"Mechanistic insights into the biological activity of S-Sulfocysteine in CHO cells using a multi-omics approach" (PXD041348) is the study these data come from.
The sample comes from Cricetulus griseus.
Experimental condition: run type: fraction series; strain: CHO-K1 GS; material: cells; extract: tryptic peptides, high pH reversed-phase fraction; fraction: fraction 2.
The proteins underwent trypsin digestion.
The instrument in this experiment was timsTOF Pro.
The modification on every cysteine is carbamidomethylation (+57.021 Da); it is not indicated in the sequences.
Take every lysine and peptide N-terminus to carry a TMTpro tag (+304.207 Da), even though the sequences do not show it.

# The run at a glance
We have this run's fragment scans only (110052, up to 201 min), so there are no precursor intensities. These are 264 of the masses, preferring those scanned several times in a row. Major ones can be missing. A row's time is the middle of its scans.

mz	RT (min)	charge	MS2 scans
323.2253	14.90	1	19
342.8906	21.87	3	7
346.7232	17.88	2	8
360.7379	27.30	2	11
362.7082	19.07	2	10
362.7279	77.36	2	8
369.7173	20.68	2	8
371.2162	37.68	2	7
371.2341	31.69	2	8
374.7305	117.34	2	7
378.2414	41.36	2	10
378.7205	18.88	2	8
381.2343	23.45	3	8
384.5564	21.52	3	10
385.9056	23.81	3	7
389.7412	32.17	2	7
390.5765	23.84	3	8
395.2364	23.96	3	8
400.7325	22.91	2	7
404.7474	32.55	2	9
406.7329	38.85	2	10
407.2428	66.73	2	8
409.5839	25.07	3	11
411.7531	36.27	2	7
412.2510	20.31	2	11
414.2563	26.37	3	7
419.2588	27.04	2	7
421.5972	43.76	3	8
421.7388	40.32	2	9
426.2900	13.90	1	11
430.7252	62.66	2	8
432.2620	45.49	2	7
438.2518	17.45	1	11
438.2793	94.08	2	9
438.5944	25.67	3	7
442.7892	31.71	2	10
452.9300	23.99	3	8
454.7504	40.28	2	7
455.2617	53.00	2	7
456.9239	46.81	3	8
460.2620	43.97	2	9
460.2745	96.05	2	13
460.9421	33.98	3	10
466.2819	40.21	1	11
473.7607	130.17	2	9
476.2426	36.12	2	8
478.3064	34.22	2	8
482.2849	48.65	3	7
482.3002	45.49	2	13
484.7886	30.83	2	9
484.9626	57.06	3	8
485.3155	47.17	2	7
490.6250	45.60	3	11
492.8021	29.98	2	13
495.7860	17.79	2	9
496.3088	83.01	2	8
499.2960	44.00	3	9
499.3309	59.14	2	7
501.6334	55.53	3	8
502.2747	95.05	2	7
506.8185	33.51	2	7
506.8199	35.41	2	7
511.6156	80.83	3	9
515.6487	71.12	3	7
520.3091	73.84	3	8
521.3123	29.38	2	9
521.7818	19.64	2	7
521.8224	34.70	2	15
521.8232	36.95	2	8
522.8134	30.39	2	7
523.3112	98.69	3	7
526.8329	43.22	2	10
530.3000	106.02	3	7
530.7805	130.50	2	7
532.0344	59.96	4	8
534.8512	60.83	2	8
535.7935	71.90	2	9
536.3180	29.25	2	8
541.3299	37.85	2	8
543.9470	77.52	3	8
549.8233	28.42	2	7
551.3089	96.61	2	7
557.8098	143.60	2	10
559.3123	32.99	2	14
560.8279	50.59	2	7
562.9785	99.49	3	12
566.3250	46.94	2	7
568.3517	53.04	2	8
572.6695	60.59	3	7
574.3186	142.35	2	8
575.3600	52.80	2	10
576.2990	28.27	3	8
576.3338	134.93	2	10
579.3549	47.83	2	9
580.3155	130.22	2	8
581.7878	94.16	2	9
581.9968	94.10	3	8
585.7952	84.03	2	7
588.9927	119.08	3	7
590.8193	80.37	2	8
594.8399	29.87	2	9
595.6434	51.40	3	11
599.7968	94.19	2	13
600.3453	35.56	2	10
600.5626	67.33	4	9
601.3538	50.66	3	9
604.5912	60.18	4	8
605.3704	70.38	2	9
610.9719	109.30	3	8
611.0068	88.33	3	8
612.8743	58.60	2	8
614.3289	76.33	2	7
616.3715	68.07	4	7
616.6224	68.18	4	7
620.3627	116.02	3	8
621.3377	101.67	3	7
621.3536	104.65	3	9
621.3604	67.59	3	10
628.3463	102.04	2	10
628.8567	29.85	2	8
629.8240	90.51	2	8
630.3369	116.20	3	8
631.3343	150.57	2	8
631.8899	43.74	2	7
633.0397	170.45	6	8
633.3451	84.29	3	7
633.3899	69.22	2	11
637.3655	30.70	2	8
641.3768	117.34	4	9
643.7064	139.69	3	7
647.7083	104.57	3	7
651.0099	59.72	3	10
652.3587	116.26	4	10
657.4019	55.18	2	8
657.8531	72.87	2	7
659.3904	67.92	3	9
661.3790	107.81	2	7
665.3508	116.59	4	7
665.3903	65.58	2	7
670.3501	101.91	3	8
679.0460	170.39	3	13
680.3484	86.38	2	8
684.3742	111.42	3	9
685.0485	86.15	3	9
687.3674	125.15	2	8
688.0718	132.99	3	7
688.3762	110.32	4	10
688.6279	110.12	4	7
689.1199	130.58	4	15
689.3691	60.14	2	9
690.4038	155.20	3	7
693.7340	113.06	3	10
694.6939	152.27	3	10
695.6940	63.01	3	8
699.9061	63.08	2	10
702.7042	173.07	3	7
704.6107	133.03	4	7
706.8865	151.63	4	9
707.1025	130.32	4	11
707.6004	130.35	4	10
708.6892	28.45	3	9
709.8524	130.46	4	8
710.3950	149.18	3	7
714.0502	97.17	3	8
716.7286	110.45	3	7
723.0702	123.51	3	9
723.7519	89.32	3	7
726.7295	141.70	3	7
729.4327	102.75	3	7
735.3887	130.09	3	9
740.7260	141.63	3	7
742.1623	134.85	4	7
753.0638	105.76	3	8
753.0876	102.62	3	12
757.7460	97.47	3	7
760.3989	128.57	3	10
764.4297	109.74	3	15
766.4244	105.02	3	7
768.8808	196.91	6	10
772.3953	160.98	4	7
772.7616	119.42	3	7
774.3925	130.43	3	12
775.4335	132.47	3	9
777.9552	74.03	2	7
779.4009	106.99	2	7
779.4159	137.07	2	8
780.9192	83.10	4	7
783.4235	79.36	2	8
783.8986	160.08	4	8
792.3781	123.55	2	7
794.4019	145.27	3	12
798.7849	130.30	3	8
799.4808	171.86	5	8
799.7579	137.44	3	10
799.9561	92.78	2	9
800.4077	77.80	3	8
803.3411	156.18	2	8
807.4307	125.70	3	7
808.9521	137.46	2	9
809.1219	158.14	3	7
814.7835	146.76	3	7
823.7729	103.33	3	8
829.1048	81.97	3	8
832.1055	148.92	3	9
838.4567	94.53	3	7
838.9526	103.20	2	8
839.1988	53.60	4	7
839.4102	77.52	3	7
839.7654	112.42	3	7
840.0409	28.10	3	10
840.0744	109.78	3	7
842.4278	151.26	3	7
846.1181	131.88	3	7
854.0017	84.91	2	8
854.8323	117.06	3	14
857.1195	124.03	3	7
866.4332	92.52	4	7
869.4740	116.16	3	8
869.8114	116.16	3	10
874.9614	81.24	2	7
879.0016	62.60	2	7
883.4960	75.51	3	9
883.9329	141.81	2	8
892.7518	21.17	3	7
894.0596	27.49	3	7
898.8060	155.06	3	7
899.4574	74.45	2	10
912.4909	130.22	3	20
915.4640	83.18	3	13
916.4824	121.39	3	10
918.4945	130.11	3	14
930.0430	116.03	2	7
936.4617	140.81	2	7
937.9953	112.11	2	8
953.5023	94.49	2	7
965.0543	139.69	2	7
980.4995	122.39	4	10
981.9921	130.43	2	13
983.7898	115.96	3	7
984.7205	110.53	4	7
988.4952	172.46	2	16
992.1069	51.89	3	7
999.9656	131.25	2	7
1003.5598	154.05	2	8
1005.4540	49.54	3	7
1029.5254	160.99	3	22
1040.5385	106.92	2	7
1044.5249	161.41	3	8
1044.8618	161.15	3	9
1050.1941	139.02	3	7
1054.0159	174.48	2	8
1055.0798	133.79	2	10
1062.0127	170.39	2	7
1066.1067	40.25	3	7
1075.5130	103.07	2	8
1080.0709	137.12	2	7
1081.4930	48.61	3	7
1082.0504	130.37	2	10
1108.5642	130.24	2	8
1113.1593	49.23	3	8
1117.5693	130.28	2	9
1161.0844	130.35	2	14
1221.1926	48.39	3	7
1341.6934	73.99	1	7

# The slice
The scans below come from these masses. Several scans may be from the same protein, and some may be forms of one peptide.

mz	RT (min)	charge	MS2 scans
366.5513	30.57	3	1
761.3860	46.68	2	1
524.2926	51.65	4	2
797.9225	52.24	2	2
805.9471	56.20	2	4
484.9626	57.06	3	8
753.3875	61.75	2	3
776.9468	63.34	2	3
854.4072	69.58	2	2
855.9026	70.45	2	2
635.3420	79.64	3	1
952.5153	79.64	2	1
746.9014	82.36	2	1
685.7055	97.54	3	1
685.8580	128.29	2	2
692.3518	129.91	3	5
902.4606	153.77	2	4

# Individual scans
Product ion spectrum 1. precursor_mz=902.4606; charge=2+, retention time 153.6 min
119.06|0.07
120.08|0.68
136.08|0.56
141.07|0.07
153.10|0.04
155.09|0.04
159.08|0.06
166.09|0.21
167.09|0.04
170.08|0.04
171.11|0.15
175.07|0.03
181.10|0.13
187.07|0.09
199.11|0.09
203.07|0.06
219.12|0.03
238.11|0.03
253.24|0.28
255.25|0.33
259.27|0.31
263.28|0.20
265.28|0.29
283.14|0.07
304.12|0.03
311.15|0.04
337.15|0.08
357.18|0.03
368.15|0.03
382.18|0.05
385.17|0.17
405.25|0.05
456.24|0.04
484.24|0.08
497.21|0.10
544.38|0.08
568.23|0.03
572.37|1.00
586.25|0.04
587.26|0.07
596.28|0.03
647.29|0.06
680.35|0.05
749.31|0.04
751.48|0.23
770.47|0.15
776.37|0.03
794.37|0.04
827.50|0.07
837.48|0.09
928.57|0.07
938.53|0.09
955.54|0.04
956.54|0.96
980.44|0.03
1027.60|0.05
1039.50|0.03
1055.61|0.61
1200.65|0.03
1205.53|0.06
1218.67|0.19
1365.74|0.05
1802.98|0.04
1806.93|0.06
Fragment assignments: 166.09 [y_1]; 368.15 [y_3]; 586.25 [y_5]; 749.31 [y_6]; 572.37 [b_3]; 770.47 [b_5]; 827.50 [b_6]; 956.54 [b_7]; 1055.61 [b_8]; 1218.67 [b_9]; 1365.74 [b_10]; 568.23 [y_5-H2O]; 938.53 [b_7-H2O]; 1200.65 [b_9-H2O]; 544.38 [a_3]; 171.11 [internal PT-CO]; 199.11 [internal PT]; 382.18 [internal YFA]; 385.17 [internal PTGE]; 484.24 [internal PTGEV]; 120.08 [F immonium]; 136.08 [Y immonium]
Plausible peptides:
#1 APVPTGEVYFADSF | very high, 99%

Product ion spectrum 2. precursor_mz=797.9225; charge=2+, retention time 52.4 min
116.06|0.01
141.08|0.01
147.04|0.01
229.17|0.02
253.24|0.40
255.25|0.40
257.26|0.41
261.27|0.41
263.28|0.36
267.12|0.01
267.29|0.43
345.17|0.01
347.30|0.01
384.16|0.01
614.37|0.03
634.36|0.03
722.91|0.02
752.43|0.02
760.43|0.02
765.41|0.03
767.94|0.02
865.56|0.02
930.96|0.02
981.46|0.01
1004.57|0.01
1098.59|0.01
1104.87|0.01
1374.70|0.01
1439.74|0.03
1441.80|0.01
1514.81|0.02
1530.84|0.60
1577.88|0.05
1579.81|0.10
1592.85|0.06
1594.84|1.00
Fragment assignments: 634.36 [b_3]; 981.46 [b_6]; 1594.84 [prec]
Plausible peptides:
#1 QSNAM(+15.99)EYK | high, 90%

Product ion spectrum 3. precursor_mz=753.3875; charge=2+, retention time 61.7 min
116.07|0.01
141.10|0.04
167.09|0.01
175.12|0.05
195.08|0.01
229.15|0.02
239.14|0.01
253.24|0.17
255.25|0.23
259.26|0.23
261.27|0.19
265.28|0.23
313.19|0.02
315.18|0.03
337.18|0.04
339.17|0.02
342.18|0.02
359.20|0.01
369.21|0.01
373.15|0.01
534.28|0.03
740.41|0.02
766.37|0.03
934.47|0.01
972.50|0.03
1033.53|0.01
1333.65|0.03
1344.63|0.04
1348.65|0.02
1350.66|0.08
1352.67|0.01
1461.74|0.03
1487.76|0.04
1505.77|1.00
Fragment assignments: 175.12 [y_1]; 359.20 [y_3]; 740.41 [y_7]; 972.50 [y_9]; 534.28 [b_2]; 934.47 [b_6]; 1033.53 [b_7]; 342.18 [y_3-NH3]; 1505.77 [prec]
Plausible peptides:
#1 NDMTPAVNPSR | high, 90%

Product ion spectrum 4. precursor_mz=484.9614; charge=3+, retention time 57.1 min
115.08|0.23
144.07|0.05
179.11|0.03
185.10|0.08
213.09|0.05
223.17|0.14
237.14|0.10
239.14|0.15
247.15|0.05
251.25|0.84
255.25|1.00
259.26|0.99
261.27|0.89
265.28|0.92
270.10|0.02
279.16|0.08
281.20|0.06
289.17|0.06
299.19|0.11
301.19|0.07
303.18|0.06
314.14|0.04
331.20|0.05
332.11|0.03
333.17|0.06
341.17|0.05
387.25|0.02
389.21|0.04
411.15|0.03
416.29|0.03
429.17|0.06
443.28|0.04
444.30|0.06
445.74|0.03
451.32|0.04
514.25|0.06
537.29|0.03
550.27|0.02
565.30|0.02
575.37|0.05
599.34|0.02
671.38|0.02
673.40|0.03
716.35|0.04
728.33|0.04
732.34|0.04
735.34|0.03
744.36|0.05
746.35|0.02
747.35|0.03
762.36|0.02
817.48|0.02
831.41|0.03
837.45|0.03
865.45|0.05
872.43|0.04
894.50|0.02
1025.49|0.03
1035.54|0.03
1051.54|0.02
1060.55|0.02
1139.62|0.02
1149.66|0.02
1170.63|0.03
Fragment assignments: none made
Plausible peptides: none found

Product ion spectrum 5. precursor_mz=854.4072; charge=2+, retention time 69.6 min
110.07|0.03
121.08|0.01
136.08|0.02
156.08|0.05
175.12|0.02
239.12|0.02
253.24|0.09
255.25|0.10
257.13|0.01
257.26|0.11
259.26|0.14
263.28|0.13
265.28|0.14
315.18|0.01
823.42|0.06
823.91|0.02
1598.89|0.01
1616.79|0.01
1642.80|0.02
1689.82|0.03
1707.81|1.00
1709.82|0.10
Fragment assignments: 175.12 [y_1]; 1707.81 [prec]; 136.08 [Y immonium]
Plausible peptides:
#1 ASENSYFCQAAR | low, 60%

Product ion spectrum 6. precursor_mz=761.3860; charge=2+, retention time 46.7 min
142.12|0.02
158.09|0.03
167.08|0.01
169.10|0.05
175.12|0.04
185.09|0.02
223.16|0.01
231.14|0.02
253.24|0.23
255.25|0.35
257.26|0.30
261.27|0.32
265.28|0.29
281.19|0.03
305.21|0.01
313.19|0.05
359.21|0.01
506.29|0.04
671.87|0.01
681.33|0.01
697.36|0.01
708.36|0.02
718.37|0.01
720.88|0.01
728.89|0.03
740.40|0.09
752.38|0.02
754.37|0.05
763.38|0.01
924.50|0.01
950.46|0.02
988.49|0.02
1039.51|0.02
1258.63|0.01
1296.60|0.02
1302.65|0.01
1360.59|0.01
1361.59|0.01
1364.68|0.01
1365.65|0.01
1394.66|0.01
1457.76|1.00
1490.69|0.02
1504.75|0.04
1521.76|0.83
Against scan 3, this peptide measures about 16.00 Da heavier. Recurring here: that scan's y_1, y_3 and y_7. Shifted by that mass: that scan's b_6 to 950.46, y_9 to 988.49.
Fragment assignments: 175.12 [y_1]; 359.21 [y_3]; 740.40 [y_7]; 988.49 [y_9]; 681.33 [b_3]; 950.46 [b_6]; 158.09 [y_1-NH3]; 924.50 [y_9-CH4SO]; 506.29 [a_2]; 752.38 [prec-H2O++]; 305.21 [cleaved tag]
Plausible peptides:
#1 NDM(+15.99)TPAVNPSR | moderate, 80%

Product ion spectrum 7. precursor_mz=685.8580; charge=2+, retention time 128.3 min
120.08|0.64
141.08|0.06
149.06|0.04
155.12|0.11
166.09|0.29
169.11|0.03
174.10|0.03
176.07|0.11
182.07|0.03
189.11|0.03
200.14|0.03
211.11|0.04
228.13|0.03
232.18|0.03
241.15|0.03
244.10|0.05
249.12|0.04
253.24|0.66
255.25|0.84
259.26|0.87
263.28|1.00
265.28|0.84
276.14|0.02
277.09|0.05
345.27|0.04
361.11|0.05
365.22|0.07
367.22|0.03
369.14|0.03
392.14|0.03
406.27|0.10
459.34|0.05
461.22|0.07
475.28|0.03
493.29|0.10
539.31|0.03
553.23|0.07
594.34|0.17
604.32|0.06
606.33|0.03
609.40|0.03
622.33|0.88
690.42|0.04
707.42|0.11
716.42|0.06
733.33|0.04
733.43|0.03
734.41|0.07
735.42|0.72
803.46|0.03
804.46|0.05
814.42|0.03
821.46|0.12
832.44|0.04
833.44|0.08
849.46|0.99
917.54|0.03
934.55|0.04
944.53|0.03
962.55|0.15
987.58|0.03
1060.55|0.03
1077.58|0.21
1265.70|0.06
Fragment assignments: 166.09 [y_1]; 406.27 [b_1]; 493.29 [b_2]; 622.33 [b_3]; 735.42 [b_4]; 849.46 [b_5]; 962.55 [b_6]; 1077.58 [b_7]; 276.14 [y_2-H2O]; 392.14 [y_3-NH3]; 475.28 [b_2-H2O]; 604.32 [b_3-H2O]; 832.44 [b_5-NH3]; 944.53 [b_6-H2O]; 1060.55 [b_7-NH3]; 594.34 [a_3]; 707.42 [a_4]; 934.55 [a_6]; 228.13 [internal LN]; 120.08 [F immonium]
Plausible peptides:
#1 TSELNLDQF | very high, 99%

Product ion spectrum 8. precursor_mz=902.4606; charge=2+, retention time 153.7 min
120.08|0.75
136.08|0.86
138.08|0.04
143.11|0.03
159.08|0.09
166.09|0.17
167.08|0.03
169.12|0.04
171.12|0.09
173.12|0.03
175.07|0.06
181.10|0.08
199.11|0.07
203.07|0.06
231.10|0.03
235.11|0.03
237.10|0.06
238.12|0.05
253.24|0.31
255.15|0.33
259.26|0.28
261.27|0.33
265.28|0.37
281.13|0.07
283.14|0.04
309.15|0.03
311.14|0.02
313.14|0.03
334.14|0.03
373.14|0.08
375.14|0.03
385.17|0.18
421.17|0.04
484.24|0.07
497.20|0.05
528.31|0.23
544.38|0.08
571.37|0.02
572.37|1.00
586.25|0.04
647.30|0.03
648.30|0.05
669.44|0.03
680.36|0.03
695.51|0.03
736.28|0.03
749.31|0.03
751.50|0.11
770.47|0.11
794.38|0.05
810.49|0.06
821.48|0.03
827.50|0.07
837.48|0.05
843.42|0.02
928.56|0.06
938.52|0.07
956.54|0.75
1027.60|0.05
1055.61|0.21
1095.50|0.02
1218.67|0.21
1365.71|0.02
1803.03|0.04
The same precursor as scan 1 and at about the same time. The peaks in common include that scan's b_6, b_7, b_8, b_9, b_10, y_1, y_5 and y_6.
Fragment assignments: 166.09 [y_1]; 586.25 [y_5]; 749.31 [y_6]; 572.37 [b_3]; 669.44 [b_4]; 770.47 [b_5]; 827.50 [b_6]; 956.54 [b_7]; 1055.61 [b_8]; 1218.67 [b_9]; 1365.71 [b_10]; 235.11 [y_2-H2O]; 421.17 [y_4-H2O]; 938.52 [b_7-H2O]; 544.38 [a_3]; 159.08 [internal TG]; 181.10 [internal PT-H2O]; 199.11 [internal PT]; 203.07 [internal DS]; 283.14 [internal YF-CO]; 311.14 [internal YF]; 385.17 [internal PTGE]; 484.24 [internal PTGEV]; 497.20 [internal YFAD]; 120.08 [F immonium]; 136.08 [Y immonium]
Plausible peptides:
#1 APVPTGEVYFADSF | very high, 99%

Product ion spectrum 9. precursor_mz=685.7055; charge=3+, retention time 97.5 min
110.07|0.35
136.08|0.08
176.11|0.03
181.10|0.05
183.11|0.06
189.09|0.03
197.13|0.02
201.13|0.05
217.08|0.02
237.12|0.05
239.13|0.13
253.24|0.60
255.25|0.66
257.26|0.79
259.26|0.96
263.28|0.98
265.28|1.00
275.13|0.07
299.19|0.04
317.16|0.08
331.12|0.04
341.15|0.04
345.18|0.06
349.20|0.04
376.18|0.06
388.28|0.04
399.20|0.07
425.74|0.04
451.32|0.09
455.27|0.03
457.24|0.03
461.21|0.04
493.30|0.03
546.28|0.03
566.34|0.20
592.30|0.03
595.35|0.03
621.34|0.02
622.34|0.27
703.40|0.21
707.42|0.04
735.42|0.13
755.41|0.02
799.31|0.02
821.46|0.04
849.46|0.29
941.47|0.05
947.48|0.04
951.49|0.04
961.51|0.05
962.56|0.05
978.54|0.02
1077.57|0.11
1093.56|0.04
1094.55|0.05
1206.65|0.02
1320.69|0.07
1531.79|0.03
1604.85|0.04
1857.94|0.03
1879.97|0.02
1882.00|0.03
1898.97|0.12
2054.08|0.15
Relative to scan 7, the neutral mass is about 684.39 Da heavier. Recurring here: that scan's b_2, b_3, b_4, b_5, b_6 and b_7.
Fragment assignments: 451.32 [y_1]; 566.34 [y_2]; 703.40 [y_3]; 425.74 [y_4++]; 978.54 [y_5]; 1093.56 [y_6]; 1206.65 [y_7]; 1320.69 [y_8]; 493.30 [b_2]; 622.34 [b_3]; 735.42 [b_4]; 849.46 [b_5]; 962.56 [b_6]; 1077.57 [b_7]; 961.51 [y_5-NH3]; 110.07 [H immonium]
Plausible peptides:
#1 TSELNLDQFHDK | very high, 99%

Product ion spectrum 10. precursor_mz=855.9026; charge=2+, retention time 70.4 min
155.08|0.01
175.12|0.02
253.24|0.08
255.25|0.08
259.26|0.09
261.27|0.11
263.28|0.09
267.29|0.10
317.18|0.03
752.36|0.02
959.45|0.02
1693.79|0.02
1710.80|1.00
Fragment assignments: 175.12 [y_1]; 959.45 [y_8]; 752.36 [b_4]; 1710.80 [prec]
Plausible peptides:
#1 CESAPGCGVWQR | low, 60%

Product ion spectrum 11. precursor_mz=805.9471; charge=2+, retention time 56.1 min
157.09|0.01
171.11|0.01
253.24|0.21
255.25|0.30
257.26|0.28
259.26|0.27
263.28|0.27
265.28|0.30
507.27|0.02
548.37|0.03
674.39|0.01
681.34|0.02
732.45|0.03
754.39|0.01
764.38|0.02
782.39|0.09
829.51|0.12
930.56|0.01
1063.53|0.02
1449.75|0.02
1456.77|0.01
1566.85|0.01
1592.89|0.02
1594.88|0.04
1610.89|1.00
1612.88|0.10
Fragment assignments: 548.37 [y_2]; 732.45 [y_4]; 829.51 [y_5]; 930.56 [y_6]; 507.27 [b_2]; 681.34 [b_4]; 782.39 [b_5]; 1063.53 [b_8]; 764.38 [b_5-H2O]; 754.39 [a_5]; 1610.89 [prec]
Plausible peptides:
#1 SDSSTPPSPK | high, 90%

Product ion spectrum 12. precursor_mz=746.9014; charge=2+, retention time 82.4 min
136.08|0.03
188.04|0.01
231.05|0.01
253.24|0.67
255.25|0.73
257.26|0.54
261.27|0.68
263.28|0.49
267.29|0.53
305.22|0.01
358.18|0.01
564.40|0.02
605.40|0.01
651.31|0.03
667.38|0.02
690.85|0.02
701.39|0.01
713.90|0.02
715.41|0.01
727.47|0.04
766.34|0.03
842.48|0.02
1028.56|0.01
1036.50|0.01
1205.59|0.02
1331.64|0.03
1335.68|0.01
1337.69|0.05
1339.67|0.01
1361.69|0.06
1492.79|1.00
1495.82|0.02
Fragment assignments: 564.40 [y_2]; 727.47 [y_3]; 842.48 [y_4]; 1028.56 [y_6]; 651.31 [b_3]; 766.34 [b_4]; 1361.69 [b_6]; 1492.79 [prec]
Plausible peptides:
#1 CGEDYKL | moderate, 80%

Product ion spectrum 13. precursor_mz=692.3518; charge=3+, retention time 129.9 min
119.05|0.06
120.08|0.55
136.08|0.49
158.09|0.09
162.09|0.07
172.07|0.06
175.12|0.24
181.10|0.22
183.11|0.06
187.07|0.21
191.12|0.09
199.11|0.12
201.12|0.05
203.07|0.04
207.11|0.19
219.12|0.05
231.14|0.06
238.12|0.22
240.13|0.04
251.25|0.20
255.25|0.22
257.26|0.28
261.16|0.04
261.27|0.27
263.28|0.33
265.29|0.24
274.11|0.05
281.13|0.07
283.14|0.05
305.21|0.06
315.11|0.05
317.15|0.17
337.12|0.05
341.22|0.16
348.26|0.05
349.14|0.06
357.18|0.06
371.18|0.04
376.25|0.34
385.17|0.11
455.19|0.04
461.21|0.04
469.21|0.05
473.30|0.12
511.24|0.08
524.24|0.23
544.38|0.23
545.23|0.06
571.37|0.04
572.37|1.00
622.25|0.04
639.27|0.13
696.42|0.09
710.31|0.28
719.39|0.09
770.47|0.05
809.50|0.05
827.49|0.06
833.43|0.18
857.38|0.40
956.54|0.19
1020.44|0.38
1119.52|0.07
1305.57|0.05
Against scan 1, the neutral mass is about 271.13 Da heavier. The peaks in common include that scan's b_3, b_5, b_6 and b_7. Moved by the same mass: scan 1's y_3 to 639.27 (y_5 here), y_5 to 857.38 (y_7 here), y_6 to 1020.44 (y_8 here).
Fragment assignments: 175.12 [y_1]; 524.24 [y_4]; 639.27 [y_5]; 710.31 [y_6]; 857.38 [y_7]; 1020.44 [y_8]; 1119.52 [y_9]; 1305.57 [y_11]; 376.25 [b_1]; 473.30 [b_2]; 572.37 [b_3]; 770.47 [b_5]; 827.49 [b_6]; 956.54 [b_7]; 158.09 [y_1-NH3]; 622.25 [y_5-NH3]; 348.26 [a_1]; 544.38 [a_3]; 199.11 [internal PT]; 203.07 [internal DS]; 385.17 [internal PTGE]; 120.08 [F immonium]; 136.08 [Y immonium]; 305.21 [cleaved tag]
Plausible peptides:
#1 APVPTGEVYFADSFDR | very high, 99%

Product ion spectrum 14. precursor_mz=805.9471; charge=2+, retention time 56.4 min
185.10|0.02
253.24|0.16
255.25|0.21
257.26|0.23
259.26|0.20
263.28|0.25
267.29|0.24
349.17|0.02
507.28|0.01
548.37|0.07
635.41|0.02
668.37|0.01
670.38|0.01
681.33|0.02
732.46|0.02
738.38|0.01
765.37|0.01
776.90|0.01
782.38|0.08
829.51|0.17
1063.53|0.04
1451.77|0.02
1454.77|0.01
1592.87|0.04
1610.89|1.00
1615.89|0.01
The same precursor as scan 11 and at about the same time. Shared peaks include that scan's b_2, b_4, b_5, b_8, y_2, y_4 and y_5.
Fragment assignments: 548.37 [y_2]; 635.41 [y_3]; 732.46 [y_4]; 829.51 [y_5]; 507.28 [b_2]; 681.33 [b_4]; 782.38 [b_5]; 1063.53 [b_8]; 1610.89 [prec]
Plausible peptides:
#1 SDSSTPPSPK | high, 90%

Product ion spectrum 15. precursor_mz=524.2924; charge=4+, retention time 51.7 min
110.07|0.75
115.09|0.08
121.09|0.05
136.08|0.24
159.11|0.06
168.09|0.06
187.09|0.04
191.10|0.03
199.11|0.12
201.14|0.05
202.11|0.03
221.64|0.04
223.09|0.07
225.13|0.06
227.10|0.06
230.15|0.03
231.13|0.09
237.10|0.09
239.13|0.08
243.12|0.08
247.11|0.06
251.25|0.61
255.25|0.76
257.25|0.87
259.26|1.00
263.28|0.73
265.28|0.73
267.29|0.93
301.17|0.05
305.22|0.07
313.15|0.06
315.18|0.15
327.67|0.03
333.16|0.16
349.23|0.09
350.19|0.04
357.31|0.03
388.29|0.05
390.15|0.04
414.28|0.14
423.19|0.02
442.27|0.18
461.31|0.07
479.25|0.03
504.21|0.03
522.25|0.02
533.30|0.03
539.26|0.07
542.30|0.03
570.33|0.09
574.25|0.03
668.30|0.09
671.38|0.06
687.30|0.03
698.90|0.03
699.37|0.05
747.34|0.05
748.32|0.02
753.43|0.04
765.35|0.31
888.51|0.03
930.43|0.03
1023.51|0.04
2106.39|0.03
Fragment assignments: 539.26 [y_4]; 668.30 [y_5]; 765.35 [y_6]; 442.27 [b_1]; 221.64 [b_1++]; 570.33 [b_2]; 699.37 [b_3]; 350.19 [b_3++]; 747.34 [y_6-H2O]; 748.32 [y_6-NH3]; 414.28 [a_1]; 671.38 [a_3]; 110.07 [H immonium]; 136.08 [Y immonium]
Plausible peptides:
#1 HQEVVKPEYNSR | very high, 99%

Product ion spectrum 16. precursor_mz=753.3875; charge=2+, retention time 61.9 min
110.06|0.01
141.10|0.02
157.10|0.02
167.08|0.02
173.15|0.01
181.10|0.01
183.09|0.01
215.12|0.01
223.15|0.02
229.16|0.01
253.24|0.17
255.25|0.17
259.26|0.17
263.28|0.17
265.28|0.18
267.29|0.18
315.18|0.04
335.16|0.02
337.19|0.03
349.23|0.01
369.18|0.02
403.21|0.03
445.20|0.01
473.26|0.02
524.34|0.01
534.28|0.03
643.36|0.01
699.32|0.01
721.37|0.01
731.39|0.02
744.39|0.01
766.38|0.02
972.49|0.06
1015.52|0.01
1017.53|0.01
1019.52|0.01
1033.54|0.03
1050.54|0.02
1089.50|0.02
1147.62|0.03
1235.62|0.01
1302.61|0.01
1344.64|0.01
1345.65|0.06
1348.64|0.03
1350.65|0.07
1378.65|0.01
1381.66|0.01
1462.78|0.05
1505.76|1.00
The same precursor as scan 3 and at about the same time. Shared peaks include scan 3's b_2, b_7 and y_9.
Fragment assignments: 473.26 [y_4]; 643.36 [y_6]; 972.49 [y_9]; 534.28 [b_2]; 766.38 [b_4]; 1033.54 [b_7]; 1015.52 [b_7-H2O]; 744.39 [prec-H2O++]
Plausible peptides:
#1 NDMTPAVNPSR | low, 50%

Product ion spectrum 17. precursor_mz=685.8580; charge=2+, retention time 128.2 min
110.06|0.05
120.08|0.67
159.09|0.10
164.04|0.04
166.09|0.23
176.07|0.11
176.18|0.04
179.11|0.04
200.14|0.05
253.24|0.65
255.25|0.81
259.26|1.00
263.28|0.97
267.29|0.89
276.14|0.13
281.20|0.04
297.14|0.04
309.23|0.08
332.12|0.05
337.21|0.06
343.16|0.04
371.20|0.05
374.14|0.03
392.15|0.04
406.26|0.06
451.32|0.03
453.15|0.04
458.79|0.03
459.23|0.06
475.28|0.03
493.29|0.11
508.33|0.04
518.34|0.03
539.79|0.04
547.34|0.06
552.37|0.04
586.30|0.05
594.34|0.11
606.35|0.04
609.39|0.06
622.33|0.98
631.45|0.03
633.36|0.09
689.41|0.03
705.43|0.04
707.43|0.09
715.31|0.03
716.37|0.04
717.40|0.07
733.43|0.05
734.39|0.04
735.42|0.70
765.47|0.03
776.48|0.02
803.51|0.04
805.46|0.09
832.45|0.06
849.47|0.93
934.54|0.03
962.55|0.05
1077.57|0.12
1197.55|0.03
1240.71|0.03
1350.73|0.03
Same precursor as scan 7 and at about the same time. Recurring here: scan 7's b_1, b_2, b_3, b_4, b_5, b_6, b_7 and y_1.
Fragment assignments: 166.09 [y_1]; 406.26 [b_1]; 493.29 [b_2]; 622.33 [b_3]; 735.42 [b_4]; 849.47 [b_5]; 962.55 [b_6]; 1077.57 [b_7]; 392.15 [y_3-NH3]; 475.28 [b_2-H2O]; 717.40 [b_4-H2O]; 832.45 [b_5-NH3]; 594.34 [a_3]; 707.43 [a_4]; 120.08 [F immonium]
Plausible peptides:
#1 TSELNLDQF | very high, 99%

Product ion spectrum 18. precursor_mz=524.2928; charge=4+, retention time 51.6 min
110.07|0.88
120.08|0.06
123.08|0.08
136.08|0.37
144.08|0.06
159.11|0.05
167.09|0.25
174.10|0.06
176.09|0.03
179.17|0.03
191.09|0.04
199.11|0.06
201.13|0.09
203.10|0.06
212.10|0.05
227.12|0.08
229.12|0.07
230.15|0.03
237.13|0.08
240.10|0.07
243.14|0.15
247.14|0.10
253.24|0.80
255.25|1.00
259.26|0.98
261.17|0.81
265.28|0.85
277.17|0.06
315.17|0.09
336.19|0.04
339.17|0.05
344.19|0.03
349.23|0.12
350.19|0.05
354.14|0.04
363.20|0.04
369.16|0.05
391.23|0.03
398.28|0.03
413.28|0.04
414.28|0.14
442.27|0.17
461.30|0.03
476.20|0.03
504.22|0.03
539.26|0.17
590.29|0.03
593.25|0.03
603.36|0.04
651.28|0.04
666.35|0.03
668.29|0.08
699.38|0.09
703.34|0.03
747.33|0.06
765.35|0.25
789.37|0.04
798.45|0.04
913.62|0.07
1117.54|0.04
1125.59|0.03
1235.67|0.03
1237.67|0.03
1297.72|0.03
Same precursor as scan 15 and at about the same time. Shared peaks include scan 15's b_1, b_3, b_3++, y_4, y_5 and y_6.
Fragment assignments: 539.26 [y_4]; 668.29 [y_5]; 765.35 [y_6]; 442.27 [b_1]; 699.38 [b_3]; 350.19 [b_3++]; 798.45 [b_4]; 651.28 [y_5-NH3]; 747.33 [y_6-H2O]; 414.28 [a_1]; 110.07 [H immonium]
Plausible peptides:
#1 HQEVVKPEYNSR | very high, 99%

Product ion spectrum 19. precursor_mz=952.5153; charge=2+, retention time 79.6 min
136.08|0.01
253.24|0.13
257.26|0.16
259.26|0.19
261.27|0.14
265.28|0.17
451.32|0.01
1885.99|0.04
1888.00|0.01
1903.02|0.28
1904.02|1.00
Fragment assignments: 451.32 [y_1]; 1904.02 [prec]; 136.08 [Y immonium]
Plausible peptides:
#1 QNGIECGGAYVK | low, 60%

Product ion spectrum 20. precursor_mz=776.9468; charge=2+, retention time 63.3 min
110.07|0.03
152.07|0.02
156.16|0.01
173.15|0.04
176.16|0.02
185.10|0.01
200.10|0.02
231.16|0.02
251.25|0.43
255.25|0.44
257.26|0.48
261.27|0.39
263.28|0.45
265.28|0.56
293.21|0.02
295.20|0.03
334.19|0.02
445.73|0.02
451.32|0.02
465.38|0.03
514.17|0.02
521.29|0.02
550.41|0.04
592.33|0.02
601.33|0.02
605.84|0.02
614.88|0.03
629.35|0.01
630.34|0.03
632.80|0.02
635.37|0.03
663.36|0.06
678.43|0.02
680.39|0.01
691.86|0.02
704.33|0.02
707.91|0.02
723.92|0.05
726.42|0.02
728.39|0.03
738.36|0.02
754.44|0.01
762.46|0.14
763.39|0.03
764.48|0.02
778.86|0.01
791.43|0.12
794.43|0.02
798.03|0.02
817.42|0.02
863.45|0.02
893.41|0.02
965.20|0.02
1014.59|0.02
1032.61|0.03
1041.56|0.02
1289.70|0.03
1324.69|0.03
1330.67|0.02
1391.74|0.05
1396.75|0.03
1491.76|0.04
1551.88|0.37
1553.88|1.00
Fragment assignments: 451.32 [y_1]; 762.46 [y_4]; 1032.61 [y_7]; 521.29 [b_2]; 592.33 [b_3]; 663.36 [b_4]; 791.43 [b_5]; 1014.59 [y_7-H2O]; 635.37 [a_4]
Plausible peptides:
#1 TDAAQPDVK | high, 90%

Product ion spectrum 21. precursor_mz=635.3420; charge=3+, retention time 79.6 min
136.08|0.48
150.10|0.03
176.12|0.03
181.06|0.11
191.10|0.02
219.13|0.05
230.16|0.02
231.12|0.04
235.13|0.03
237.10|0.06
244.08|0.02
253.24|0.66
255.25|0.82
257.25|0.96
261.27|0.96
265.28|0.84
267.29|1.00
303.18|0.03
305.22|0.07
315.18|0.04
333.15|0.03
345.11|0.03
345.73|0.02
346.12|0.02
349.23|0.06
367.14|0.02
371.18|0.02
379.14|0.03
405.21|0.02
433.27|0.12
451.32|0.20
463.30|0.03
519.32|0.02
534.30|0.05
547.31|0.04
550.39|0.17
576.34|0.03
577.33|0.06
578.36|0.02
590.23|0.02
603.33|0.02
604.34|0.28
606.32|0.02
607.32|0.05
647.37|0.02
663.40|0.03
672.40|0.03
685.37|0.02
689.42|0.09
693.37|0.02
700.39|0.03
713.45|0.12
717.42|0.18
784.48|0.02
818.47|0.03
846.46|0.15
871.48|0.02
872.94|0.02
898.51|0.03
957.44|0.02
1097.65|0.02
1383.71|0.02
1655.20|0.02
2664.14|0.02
Fragment assignments: 451.32 [y_1]; 550.39 [y_2]; 713.45 [y_3]; 784.48 [y_4]; 433.27 [b_1]; 547.31 [b_2]; 604.34 [b_3]; 717.42 [b_4]; 846.46 [b_5]; 700.39 [b_4-NH3]; 519.32 [a_2]; 576.34 [a_3]; 689.42 [a_4]; 818.47 [a_5]; 346.12 [internal CGGA]; 136.08 [Y immonium]
Plausible peptides:
#1 QNGIECGGAYVK | very high, 99%

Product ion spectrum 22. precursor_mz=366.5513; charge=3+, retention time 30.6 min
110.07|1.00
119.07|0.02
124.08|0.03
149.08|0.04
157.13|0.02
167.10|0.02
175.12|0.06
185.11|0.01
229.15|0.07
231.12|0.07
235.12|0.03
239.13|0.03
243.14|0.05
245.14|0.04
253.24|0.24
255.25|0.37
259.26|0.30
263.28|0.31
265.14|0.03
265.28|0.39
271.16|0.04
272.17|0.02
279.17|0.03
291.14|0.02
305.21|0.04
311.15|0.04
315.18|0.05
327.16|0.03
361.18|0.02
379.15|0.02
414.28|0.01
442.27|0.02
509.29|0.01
Fragment assignments: none made
Plausible peptides: no reliable match

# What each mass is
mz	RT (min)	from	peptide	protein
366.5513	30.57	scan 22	unknown	-
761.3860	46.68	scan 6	NDM(+15.99)TPAVNPSR (uncertain)	Calnexin (A0A061I3K8), if the peptide is right
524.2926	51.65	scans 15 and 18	HQEVVKPEYNSR	Tfb2m
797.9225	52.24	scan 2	QSNAM(+15.99)EYK	Calnexin (A0A061I3K8)
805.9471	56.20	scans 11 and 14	SDSSTPPSPK	Calnexin (A0A061I3K8)
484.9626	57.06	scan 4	unknown	-
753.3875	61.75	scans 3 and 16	NDMTPAVNPSR	Calnexin (A0A061I3K8)
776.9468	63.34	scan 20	TDAAQPDVK	Calnexin (A0A061I3K8)
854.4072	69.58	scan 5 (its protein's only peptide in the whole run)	ASENSYFCQAAR (uncertain)	Hectd4, if the peptide is right (rests on one peptide)
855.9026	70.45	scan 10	CESAPGCGVWQR (uncertain)	Calnexin (A0A061I3K8), if the peptide is right
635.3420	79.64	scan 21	QNGIECGGAYVK	Calnexin (A0A061I3K8)
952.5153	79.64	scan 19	QNGIECGGAYVK (uncertain)	Calnexin (A0A061I3K8), if the peptide is right
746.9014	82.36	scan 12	CGEDYKL (uncertain)	Calnexin (A0A061I3K8), if the peptide is right
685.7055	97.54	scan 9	TSELNLDQFHDK	Calnexin (A0A061I3K8)
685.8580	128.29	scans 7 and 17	TSELNLDQF	Calnexin (A0A061I3K8)
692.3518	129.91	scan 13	APVPTGEVYFADSFDR	Calnexin (A0A061I3K8)
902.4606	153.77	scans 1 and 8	APVPTGEVYFADSF	Calnexin (A0A061I3K8)

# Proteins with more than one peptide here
- Scans 1, 2, 3, 7, 8, 9, 11, 13, 14, 17, 20 and 21: 9 peptides of Calnexin (H671_7g18220, A0A061I3K8). These scans cover residues 49-58, 63-78, 156-167, 172-183, 265-275, 509-516 and 518-526 of its 1479 residues. Scans 6, 10, 12, 16 and 19 may belong here too.